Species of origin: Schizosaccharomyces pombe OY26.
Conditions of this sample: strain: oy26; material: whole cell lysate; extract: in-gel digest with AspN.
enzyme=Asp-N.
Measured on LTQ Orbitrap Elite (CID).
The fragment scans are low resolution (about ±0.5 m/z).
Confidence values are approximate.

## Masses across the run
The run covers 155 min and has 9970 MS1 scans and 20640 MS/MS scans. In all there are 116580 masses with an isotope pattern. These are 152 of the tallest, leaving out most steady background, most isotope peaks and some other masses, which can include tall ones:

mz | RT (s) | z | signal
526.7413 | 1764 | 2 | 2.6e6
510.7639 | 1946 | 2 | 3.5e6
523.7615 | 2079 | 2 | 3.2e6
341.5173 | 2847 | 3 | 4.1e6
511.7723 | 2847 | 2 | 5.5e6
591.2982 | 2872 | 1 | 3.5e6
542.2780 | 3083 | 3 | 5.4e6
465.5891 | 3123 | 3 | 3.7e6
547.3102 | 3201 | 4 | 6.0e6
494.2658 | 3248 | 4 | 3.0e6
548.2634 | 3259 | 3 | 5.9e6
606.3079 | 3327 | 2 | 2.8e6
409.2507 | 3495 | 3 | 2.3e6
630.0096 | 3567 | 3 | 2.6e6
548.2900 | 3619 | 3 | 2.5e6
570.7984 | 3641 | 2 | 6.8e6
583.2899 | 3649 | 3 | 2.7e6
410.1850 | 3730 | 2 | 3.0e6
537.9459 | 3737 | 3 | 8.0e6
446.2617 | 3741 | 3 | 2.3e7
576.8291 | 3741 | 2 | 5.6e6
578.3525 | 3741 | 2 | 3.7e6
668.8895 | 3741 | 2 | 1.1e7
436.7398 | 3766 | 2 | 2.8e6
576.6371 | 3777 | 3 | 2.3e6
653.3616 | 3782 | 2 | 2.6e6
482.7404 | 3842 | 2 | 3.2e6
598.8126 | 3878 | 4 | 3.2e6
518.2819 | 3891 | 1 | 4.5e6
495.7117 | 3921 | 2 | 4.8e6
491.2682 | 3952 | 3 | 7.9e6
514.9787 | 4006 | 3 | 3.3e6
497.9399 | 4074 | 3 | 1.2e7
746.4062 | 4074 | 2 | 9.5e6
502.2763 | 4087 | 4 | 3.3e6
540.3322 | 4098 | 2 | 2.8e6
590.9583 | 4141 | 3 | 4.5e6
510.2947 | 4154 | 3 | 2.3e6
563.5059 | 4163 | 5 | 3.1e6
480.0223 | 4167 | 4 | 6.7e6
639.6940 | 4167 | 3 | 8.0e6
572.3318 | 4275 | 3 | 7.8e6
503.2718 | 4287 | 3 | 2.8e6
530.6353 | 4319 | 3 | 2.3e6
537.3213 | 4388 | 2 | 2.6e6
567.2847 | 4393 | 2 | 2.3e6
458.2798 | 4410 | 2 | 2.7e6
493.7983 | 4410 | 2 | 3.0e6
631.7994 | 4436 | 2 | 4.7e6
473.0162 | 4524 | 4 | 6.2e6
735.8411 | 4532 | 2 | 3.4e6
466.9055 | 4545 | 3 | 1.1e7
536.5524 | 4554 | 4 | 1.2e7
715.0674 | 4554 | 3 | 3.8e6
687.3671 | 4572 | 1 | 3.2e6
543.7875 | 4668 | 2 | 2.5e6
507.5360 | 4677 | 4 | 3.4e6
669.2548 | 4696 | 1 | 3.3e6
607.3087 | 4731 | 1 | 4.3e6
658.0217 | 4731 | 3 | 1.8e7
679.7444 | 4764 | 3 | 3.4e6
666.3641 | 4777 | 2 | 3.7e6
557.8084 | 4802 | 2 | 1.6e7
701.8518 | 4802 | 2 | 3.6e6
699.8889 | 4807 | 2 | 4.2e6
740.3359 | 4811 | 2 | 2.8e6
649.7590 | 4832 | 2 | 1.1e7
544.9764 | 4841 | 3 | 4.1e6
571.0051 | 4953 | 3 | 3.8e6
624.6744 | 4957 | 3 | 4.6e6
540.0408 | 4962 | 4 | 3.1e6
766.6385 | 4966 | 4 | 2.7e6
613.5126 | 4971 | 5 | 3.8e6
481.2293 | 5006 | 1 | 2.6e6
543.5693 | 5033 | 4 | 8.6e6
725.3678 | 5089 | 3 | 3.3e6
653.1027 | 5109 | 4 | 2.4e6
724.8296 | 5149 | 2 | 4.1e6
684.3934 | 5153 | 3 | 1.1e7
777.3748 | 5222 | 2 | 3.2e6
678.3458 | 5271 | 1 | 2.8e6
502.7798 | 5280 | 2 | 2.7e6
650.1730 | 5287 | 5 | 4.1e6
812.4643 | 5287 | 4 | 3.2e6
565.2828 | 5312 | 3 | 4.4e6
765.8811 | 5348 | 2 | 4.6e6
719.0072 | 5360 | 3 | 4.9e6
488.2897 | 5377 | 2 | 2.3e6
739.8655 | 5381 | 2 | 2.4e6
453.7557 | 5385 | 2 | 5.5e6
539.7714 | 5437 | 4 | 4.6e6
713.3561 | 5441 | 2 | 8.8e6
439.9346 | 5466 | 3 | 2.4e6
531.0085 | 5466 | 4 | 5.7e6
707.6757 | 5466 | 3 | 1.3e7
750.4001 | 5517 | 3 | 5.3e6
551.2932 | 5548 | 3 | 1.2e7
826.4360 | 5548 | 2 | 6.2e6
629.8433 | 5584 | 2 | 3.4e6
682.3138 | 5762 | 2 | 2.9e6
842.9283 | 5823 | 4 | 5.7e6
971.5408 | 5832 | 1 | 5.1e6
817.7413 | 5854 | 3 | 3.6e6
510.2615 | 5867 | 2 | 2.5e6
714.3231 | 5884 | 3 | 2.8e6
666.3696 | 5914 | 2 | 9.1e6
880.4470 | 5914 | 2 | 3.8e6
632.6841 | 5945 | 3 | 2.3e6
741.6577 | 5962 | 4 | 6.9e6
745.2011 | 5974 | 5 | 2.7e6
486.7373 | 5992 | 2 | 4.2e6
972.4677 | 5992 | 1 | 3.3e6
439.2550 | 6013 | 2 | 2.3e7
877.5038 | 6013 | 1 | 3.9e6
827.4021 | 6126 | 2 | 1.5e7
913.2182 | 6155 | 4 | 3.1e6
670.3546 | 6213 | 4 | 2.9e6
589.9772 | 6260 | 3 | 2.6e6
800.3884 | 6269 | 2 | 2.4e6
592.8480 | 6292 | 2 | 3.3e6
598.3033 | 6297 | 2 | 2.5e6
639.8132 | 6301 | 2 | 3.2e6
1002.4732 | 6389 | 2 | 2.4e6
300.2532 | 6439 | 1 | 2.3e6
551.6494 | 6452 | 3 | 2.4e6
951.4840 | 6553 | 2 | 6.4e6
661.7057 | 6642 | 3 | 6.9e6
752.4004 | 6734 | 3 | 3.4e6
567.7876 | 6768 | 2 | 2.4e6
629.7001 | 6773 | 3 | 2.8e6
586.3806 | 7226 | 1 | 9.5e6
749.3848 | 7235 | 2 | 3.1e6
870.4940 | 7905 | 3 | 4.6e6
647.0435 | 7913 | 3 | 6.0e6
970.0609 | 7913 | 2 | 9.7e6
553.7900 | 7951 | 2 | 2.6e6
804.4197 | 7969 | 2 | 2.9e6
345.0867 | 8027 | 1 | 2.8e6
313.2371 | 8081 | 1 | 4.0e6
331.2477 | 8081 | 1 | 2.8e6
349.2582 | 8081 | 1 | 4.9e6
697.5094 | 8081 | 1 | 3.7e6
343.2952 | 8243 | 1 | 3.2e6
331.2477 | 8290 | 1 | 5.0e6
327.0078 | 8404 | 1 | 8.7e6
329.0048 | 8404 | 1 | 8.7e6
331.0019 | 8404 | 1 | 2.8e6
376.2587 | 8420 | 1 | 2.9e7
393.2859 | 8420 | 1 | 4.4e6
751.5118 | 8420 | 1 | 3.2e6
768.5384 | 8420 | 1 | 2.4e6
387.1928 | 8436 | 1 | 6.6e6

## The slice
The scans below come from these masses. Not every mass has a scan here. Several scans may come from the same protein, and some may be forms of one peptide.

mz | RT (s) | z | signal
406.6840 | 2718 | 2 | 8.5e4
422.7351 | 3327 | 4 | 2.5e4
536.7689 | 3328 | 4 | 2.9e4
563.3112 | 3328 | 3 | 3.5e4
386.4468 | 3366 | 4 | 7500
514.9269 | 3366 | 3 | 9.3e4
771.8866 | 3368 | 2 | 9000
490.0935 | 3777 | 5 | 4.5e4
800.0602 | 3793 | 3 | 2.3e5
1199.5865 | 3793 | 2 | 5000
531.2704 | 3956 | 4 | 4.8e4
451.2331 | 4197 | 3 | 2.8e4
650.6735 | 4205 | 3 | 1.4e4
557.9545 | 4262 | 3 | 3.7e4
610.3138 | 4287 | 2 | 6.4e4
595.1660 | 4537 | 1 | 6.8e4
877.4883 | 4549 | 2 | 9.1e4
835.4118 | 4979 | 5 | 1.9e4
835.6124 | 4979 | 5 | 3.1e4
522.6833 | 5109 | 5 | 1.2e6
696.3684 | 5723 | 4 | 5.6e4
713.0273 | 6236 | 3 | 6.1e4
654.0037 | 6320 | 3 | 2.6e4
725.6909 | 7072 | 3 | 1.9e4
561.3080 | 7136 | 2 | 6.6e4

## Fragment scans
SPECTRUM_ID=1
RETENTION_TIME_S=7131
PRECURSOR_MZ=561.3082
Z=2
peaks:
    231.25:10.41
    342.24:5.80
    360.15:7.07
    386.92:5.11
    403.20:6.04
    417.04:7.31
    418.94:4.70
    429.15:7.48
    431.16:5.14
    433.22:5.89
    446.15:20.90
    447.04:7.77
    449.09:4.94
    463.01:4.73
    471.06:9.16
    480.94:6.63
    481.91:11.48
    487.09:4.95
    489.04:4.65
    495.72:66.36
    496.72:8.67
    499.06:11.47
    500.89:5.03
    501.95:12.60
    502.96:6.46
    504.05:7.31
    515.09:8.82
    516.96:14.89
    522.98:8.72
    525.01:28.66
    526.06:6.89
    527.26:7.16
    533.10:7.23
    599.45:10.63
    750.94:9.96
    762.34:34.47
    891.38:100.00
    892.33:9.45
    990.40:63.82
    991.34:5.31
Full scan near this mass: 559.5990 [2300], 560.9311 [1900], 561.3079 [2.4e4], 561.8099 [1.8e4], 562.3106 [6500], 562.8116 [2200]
Best candidate: no reliable match

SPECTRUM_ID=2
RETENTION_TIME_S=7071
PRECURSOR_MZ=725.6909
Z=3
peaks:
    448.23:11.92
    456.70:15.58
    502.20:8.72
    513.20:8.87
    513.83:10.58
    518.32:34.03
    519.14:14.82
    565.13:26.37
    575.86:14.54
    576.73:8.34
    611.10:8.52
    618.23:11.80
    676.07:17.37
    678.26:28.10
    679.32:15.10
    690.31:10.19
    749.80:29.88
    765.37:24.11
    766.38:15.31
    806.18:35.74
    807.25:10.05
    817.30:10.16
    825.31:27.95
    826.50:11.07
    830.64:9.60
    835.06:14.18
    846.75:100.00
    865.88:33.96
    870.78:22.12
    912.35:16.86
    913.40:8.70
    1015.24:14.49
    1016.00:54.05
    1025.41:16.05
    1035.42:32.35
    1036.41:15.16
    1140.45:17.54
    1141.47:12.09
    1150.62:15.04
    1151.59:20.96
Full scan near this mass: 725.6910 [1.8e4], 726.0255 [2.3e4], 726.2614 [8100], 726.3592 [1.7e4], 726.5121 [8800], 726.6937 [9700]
Best candidate: DRFAQFFIDPLFLEEC[Carbamidomethyl]K (prob. 99%)
Source protein: Putative zinc protease mug138 (mug138, O14077)
Fragment matches: 456.70 b7²⁺, 513.20 b8²⁺, 518.32 y8²⁺, 565.13 y4, 575.86 y9²⁺, 618.23 b5, 676.07 b11²⁺, 678.26 y5, 679.32 y5 13C, 749.80 b12²⁺, 765.37 b6, 766.38 b6 13C, 806.18 b13²⁺, 825.31 y6, 826.50 y6 13C, 912.35 b7, 913.40 b7 13C, 1015.24 b16²⁺, 1025.41 b8, 1035.42 y8, 1036.41 y8 13C, 1140.45 b9, 1141.47 b9 13C

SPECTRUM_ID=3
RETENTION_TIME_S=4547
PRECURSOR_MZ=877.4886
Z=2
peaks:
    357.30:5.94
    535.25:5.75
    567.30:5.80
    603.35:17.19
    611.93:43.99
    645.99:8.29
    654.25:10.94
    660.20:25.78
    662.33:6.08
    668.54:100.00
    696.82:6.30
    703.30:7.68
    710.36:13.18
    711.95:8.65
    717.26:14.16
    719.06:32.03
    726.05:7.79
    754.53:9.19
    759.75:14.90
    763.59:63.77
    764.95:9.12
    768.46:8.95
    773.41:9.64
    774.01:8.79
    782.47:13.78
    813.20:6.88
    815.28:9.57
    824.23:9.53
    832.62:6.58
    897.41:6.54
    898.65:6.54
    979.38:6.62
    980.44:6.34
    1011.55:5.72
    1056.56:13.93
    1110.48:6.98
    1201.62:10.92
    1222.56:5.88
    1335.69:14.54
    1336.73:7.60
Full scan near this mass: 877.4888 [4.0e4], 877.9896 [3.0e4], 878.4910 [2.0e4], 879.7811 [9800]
Best candidate: no peptide assigned

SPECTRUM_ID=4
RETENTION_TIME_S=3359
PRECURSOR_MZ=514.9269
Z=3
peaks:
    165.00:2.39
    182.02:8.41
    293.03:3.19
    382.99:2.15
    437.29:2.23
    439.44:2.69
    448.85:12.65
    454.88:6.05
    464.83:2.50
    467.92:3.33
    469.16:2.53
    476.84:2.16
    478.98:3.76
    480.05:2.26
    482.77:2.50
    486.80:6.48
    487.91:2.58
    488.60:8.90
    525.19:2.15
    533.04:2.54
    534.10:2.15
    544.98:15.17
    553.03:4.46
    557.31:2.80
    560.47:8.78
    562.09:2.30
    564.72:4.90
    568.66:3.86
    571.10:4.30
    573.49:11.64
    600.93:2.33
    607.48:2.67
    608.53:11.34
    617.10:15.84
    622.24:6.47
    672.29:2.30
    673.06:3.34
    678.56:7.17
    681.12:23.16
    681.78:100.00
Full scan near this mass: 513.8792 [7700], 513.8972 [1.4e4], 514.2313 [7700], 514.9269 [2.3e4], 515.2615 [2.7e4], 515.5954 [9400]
Best candidate: DRHERAPLLGSEY (prob. 99%)
Source protein: Vacuolar calcium ion transporter (vcx1, O59768)
Fragment matches: 182.02 y1, 293.03 y2-H2O, 488.60 b8²⁺, 544.98 b9²⁺, 573.49 b10²⁺, 617.10 b11²⁺, 681.78 b12²⁺

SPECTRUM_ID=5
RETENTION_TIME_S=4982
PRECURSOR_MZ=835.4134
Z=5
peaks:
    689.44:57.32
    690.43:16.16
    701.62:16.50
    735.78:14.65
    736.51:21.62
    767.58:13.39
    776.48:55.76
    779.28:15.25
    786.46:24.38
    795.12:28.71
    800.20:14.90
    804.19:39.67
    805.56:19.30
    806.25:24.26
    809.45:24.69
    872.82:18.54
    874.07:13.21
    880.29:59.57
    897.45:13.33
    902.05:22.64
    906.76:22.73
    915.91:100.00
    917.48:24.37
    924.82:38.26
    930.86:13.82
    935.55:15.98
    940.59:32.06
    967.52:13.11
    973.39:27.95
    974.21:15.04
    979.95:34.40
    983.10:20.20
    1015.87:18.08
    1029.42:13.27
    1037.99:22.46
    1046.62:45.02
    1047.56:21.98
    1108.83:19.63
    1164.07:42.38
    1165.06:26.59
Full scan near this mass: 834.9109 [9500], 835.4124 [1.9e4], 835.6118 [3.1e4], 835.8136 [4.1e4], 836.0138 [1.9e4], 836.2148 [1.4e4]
Best candidate: DGQSGRSKGYGYVDFETPEAAKAAVAANGTKEIDGRMVNL (prob. 90%)
Source protein: Protein gar2 (gar2, P41891)
Fragment matches: 689.44 y6, 690.43 y6 13C, 776.48 y23³⁺, 786.46 y7-H2O, 795.12 y15²⁺, 804.19 y7, 809.45 b15²⁺, 874.07 b16²⁺, 902.05 y26³⁺, 917.48 y8, 924.82 b17²⁺, 940.59 y27³⁺, 973.39 y28³⁺ or b18²⁺, 1046.62 y9, 1047.56 y9 13C, 1108.83 b21²⁺

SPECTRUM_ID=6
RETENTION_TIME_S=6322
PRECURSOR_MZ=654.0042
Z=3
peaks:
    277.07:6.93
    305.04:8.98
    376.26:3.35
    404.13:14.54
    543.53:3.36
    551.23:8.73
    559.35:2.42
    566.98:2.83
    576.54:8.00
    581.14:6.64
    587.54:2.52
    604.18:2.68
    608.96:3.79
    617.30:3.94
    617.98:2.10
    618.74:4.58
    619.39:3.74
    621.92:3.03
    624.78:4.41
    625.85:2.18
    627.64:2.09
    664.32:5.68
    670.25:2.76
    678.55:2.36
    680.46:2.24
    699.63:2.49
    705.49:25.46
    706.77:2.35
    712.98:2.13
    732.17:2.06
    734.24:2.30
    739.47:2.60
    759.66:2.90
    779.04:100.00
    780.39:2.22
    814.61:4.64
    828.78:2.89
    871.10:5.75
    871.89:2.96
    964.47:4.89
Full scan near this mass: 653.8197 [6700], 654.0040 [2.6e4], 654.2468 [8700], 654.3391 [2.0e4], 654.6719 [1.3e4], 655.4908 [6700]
Best candidate: none found

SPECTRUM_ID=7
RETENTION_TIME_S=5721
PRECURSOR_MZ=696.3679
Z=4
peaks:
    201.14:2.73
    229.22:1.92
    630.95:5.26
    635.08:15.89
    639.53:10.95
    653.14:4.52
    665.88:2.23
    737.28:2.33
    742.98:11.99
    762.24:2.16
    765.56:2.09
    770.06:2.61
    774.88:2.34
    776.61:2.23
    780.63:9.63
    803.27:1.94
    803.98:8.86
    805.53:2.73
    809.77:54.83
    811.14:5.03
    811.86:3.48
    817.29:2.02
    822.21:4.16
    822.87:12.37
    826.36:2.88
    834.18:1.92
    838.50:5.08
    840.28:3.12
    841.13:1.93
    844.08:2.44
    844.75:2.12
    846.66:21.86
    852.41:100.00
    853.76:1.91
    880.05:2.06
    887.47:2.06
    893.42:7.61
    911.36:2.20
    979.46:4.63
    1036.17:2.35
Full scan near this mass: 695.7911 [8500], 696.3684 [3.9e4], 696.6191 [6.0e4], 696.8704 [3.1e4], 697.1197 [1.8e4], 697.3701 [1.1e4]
Best candidate: DIQSIRLPTDPQSGRLKGFGYVTFS (prob. 90%)
Source protein: Protein gar2 (gar2, P41891)
Fragment matches: 201.14 a2, 229.22 b2, 653.14 y18³⁺, 742.98 y20³⁺, 780.63 y21³⁺, 809.77 y22³⁺, 822.87 y15²⁺, 826.36 b7, 852.41 y23³⁺, 880.05 y16²⁺

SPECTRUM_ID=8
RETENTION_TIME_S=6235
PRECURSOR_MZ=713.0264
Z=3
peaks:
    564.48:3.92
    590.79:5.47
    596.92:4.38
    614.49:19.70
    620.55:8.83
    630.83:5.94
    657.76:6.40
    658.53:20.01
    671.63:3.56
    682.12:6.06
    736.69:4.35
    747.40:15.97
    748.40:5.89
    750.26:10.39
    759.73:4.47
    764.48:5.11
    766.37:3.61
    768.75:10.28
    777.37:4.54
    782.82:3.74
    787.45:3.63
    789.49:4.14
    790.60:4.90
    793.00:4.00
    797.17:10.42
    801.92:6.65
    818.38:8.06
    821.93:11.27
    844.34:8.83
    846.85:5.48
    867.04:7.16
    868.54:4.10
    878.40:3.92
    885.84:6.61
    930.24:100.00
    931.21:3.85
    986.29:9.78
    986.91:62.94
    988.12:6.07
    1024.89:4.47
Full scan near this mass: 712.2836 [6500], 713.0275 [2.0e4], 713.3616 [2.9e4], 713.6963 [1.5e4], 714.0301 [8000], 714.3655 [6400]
Best candidate: DSKEFGIVYGYMPAKTAIF (prob. 90%)
Source protein: Eukaryotic translation initiation factor 2A (SPBC4B4.04, O74965)
Fragment matches: 620.55 b17³⁺, 747.40 y7, 748.40 y7 13C, 777.37 b7, 844.34 b15²⁺, 878.40 y8, 930.24 b17²⁺, 986.91 b18²⁺

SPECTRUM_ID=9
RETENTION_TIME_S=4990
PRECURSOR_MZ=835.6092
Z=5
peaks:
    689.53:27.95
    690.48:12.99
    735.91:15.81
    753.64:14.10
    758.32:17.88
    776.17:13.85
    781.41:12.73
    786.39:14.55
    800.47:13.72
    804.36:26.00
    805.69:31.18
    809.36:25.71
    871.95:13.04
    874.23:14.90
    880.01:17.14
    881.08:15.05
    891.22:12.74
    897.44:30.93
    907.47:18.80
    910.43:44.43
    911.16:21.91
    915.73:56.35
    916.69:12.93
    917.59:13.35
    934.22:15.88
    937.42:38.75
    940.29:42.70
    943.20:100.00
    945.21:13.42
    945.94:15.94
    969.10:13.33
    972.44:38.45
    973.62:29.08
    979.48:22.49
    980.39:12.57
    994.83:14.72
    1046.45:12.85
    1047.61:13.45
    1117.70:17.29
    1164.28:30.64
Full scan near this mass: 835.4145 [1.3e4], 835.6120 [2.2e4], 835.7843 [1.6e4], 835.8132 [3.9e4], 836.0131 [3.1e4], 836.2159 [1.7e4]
Compared with scan 5, the neutral mass is about 0.98 Da heavier. Recurring here: that scan's b15²⁺, y6, y7, y8 and y9.
Best candidate: DGQSGRSKGYGYVDFETPEAAKAAVAAN[Deamidated]GTKEIDGRMVNL (prob. 65%); else DGQ[Deamidated]SGRSKGYGYVDFETPEAAKAAVAANGTKEIDGRMVNL (prob. 5%)
Too few site-determining ions to place the modification firmly.
Source protein: Protein gar2 (gar2, P41891), if the peptide is right
Fragment matches under the best match: 689.53 y6, 690.48 y6 13C, 735.91 b14²⁺, 804.36 y7, 809.36 b15²⁺, 917.59 y8, 1046.45 y9, 1164.28 y23²⁺

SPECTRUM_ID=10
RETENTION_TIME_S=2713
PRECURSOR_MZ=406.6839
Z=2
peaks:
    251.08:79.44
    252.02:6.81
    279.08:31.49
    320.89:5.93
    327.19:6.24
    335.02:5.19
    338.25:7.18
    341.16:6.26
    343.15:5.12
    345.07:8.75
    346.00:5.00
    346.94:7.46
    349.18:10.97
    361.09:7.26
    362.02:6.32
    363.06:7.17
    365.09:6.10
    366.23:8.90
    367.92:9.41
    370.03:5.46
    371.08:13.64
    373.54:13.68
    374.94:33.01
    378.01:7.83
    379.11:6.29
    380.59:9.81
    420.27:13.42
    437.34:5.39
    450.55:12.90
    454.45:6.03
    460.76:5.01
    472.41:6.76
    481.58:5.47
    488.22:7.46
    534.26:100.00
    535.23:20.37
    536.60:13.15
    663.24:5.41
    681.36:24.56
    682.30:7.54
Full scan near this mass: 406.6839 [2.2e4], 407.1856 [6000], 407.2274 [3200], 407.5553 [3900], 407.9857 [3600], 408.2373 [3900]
Best candidate: not identified

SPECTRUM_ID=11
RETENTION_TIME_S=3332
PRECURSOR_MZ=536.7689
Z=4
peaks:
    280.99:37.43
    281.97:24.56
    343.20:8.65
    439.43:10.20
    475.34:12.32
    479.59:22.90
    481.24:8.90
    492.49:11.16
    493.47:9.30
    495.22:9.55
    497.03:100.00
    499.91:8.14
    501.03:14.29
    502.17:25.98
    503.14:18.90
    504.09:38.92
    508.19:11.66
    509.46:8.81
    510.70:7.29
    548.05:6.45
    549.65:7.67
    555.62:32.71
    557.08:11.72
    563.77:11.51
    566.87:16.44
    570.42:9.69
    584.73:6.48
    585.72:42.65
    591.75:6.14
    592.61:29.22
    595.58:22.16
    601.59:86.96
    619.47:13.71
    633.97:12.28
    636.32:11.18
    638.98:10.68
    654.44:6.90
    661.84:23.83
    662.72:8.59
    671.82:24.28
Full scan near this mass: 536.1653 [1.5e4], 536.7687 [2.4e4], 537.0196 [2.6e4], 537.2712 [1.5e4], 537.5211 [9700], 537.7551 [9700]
Best candidate: DDLHPKANIEKMSQGHPLN (prob. 95%)
Source protein: Probable gluconokinase (SPAC4G9.12, Q10242)
Fragment matches: 343.20 y3, 481.24 b4, 555.62 y15³⁺ or b15³⁺, 601.59 b16³⁺

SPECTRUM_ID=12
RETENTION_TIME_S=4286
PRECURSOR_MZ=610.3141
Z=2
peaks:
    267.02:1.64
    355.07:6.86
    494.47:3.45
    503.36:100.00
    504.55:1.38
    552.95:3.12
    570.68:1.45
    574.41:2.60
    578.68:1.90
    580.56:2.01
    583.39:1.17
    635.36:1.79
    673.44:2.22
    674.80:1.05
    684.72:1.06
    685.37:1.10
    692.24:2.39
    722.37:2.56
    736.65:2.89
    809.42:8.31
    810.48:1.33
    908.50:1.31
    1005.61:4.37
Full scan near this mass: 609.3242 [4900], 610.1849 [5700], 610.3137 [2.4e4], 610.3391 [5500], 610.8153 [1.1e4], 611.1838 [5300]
Best candidate: DVPVSSPDYLK (prob. 99%)
Source protein: General negative regulator of transcription subunit 3 (not3, O13870)
Fragment matches: 494.47 y9-H2O²⁺, 503.36 y9²⁺, 552.95 y10²⁺, 722.37 y6, 809.42 y7, 810.48 y7 13C, 1005.61 y9

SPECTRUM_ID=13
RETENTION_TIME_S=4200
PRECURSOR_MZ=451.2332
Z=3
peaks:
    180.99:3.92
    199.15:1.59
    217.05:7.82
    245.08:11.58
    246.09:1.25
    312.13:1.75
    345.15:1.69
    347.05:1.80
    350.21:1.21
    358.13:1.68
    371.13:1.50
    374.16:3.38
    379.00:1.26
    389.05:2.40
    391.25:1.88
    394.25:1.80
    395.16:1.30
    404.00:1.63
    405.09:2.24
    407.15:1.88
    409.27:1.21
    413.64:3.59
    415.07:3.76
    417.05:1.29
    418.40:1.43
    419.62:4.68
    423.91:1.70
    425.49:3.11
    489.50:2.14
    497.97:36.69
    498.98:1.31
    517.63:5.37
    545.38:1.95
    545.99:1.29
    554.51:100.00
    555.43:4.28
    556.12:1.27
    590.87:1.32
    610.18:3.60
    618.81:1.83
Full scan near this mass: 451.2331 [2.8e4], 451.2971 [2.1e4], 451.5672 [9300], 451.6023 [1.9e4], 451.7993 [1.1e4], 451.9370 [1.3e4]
Best candidate: DELSTLRKFQD (prob. 98%)
Source protein: DNA-directed RNA polymerase II subunit rpb4 (rpb4, O74825)
Fragment matches: 217.05 a2, 245.08 b2, 497.97 y8²⁺, 554.51 y9²⁺

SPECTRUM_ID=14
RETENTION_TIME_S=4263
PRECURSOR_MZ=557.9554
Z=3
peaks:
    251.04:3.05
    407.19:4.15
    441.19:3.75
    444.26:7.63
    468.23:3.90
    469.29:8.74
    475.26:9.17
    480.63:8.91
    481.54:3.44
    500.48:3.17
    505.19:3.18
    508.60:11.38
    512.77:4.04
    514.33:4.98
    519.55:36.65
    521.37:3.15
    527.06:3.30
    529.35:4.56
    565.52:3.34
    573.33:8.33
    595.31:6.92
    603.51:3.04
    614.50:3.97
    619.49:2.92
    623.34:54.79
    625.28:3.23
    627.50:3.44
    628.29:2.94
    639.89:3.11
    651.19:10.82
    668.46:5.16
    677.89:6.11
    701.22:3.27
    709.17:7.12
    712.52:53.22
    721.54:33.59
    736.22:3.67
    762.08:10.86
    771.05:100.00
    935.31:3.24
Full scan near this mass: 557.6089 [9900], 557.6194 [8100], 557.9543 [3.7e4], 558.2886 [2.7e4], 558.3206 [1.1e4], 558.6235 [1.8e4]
Best candidate: unidentified

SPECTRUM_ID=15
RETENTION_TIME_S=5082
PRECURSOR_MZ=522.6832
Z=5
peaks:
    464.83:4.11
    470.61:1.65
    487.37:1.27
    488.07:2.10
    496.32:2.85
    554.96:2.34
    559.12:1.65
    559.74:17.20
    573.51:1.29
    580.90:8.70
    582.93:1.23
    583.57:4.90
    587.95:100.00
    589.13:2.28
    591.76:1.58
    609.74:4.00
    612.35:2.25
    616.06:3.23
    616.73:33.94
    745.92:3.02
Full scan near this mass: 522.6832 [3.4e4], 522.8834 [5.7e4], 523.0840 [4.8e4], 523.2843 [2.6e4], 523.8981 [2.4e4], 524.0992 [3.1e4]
Best candidate: no peptide assigned

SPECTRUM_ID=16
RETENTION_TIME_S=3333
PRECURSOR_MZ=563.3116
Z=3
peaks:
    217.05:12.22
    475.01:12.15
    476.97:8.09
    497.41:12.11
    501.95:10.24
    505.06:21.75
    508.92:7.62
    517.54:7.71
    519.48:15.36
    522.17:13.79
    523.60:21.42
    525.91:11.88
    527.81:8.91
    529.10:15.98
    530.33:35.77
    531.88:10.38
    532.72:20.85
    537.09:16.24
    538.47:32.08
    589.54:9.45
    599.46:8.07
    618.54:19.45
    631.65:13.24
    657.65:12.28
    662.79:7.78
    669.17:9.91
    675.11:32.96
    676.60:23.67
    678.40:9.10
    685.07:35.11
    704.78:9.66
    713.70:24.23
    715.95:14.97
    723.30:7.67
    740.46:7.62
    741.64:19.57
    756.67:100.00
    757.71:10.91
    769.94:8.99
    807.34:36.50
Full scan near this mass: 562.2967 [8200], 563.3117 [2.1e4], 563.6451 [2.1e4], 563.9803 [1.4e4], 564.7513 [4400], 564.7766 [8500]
Best candidate: MIQNEKKHLILYTG (prob. 90%)
Source protein: Putative glutamate--cysteine ligase regulatory subunit (SPCC737.06c, O94246)
Fragment matches: 217.05 a2, 537.09 y9²⁺, 538.47 b13³⁺, 618.54 b10²⁺, 675.11 b11²⁺, 756.67 b12²⁺, 807.34 b13²⁺

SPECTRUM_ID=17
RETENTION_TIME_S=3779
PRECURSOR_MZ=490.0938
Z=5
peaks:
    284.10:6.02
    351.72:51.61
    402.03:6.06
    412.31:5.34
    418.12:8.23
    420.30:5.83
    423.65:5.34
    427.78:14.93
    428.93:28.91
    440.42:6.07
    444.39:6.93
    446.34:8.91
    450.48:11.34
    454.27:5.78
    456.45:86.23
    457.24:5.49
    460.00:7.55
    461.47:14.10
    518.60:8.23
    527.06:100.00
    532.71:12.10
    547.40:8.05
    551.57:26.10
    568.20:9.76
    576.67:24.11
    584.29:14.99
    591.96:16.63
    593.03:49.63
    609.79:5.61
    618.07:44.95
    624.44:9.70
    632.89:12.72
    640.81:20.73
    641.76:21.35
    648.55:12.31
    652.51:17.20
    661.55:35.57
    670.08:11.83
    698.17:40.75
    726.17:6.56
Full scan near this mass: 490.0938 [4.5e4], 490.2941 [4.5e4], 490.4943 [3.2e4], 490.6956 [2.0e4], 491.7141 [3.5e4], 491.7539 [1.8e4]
Best candidate: DENLKKNIKVLVPVNEKPQKL (prob. 60%)
Source protein: Putative glutamate--cysteine ligase regulatory subunit (SPCC737.06c, O94246), if the peptide is right
Fragment matches: 428.93 y7²⁺, 454.27 b4-H2O, 527.06 y9²⁺, 576.67 y10²⁺, 591.96 b10²⁺, 632.89 y11²⁺, 648.55 b11²⁺, 698.17 b12²⁺

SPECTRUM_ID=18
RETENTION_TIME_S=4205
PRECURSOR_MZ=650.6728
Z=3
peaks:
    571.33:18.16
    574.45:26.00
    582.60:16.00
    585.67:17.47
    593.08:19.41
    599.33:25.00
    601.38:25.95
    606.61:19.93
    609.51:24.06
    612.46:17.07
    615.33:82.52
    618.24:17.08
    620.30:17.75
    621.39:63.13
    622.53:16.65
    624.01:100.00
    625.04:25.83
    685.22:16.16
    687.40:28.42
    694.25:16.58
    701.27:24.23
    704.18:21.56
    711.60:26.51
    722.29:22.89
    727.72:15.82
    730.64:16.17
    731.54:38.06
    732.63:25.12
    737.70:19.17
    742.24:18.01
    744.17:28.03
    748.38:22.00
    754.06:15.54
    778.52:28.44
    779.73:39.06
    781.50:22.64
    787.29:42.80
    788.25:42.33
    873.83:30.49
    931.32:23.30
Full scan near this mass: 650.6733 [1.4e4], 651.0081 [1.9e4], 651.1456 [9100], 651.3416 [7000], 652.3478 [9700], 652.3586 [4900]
Best candidate: DIHQGQVKQIVGGTLGNDA (prob. 90%)
Source protein: 1-(5-phosphoribosyl)-5-[(5-phosphoribosylamino)methylideneamino] imidazole-4-carboxamide isomerase (SPAC3F10.09, Q10184)
Fragment matches: 574.45 b10²⁺, 621.39 b18³⁺, 624.01 b11²⁺, 704.18 y8, 731.54 b14²⁺, 778.52 b7, 873.83 b17²⁺, 931.32 b18²⁺

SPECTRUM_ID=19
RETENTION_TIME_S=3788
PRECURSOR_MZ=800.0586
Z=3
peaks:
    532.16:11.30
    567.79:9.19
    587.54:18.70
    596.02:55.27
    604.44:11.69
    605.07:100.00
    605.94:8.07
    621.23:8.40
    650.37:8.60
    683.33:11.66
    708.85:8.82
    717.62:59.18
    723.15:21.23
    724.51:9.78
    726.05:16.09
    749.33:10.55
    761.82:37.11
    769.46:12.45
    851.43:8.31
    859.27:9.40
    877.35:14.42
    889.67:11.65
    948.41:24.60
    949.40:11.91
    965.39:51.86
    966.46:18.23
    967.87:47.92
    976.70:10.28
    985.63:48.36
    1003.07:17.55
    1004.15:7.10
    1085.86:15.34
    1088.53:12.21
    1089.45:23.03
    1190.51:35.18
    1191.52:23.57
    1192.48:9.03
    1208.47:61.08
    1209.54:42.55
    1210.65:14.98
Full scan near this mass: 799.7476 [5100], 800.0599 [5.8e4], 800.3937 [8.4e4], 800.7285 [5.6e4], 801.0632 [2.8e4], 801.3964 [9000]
Best candidate: DLSNPRPANPQPYAQQRAGNFG (prob. 99%)
Source protein: Protein gar2 (gar2, P41891)
Fragment matches: 532.16 b10²⁺, 596.02 b11²⁺, 605.07 y11²⁺, 621.23 y6, 683.33 b6, 717.62 y13²⁺, 726.05 b13²⁺ or b20³⁺, 749.33 y7, 761.82 b14²⁺ or y21³⁺, 851.43 b8, 877.35 y8, 889.67 b16²⁺, 948.41 y9, 949.40 y9 13C, 965.39 b9, 966.46 b9 13C, 967.87 b17²⁺, 1003.07 b18²⁺, 1085.86 y20²⁺, 1088.53 b20²⁺, 1190.51 b11, 1191.52 b11 13C, 1208.47 y11, 1209.54 y11 13C

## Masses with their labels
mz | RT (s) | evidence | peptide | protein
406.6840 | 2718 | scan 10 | unassigned | -
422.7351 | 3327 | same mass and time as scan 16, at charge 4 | MIQNEKKHLILYTG | SPCC737.06c
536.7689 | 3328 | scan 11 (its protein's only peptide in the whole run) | DDLHPKANIEKMSQGHPLN | SPAC4G9.12 (rests on one peptide)
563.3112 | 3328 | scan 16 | MIQNEKKHLILYTG | SPCC737.06c
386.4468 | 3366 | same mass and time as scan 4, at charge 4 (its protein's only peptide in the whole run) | DRHERAPLLGSEY | vcx1 (rests on one peptide)
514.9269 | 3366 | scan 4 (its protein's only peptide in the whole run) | DRHERAPLLGSEY | vcx1 (rests on one peptide)
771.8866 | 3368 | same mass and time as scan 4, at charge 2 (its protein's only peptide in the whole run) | DRHERAPLLGSEY | vcx1 (rests on one peptide)
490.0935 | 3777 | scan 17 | DENLKKNIKVLVPVNEKPQKL (uncertain) | SPCC737.06c, if the peptide is right
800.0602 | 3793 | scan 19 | DLSNPRPANPQPYAQQRAGNFG | gar2
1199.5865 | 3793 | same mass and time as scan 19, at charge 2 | DLSNPRPANPQPYAQQRAGNFG | gar2
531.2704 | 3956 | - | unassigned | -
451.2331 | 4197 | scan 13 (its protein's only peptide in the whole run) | DELSTLRKFQD | rpb4 (rests on one peptide)
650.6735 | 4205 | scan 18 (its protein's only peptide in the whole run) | DIHQGQVKQIVGGTLGNDA | SPAC3F10.09 (rests on one peptide)
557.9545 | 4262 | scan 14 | unassigned | -
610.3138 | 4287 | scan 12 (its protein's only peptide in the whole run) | DVPVSSPDYLK | not3 (rests on one peptide)
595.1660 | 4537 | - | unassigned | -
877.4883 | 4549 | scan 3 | unassigned | -
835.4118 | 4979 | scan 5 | DGQSGRSKGYGYVDFETPEAAKAAVAANGTKEIDGRMVNL | gar2
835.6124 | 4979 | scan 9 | DGQSGRSKGYGYVDFETPEAAKAAVAAN[Deamidated]GTKEIDGRMVNL (uncertain) | gar2, if the peptide is right
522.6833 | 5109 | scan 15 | unassigned | -
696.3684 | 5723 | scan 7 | DIQSIRLPTDPQSGRLKGFGYVTFS | gar2
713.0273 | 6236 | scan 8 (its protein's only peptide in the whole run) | DSKEFGIVYGYMPAKTAIF | SPBC4B4.04 (rests on one peptide)
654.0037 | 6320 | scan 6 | unassigned | -
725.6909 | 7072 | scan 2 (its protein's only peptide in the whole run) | DRFAQFFIDPLFLEEC[Carbamidomethyl]K | mug138 (rests on one peptide)
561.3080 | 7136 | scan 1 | unassigned | -

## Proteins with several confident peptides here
- Scans 5, 7 and 19: 3 peptides of Protein gar2 (gar2, P41891). These scans cover residues 297-358 and 391-415 of its 500 residues. Scan 9 may belong here too.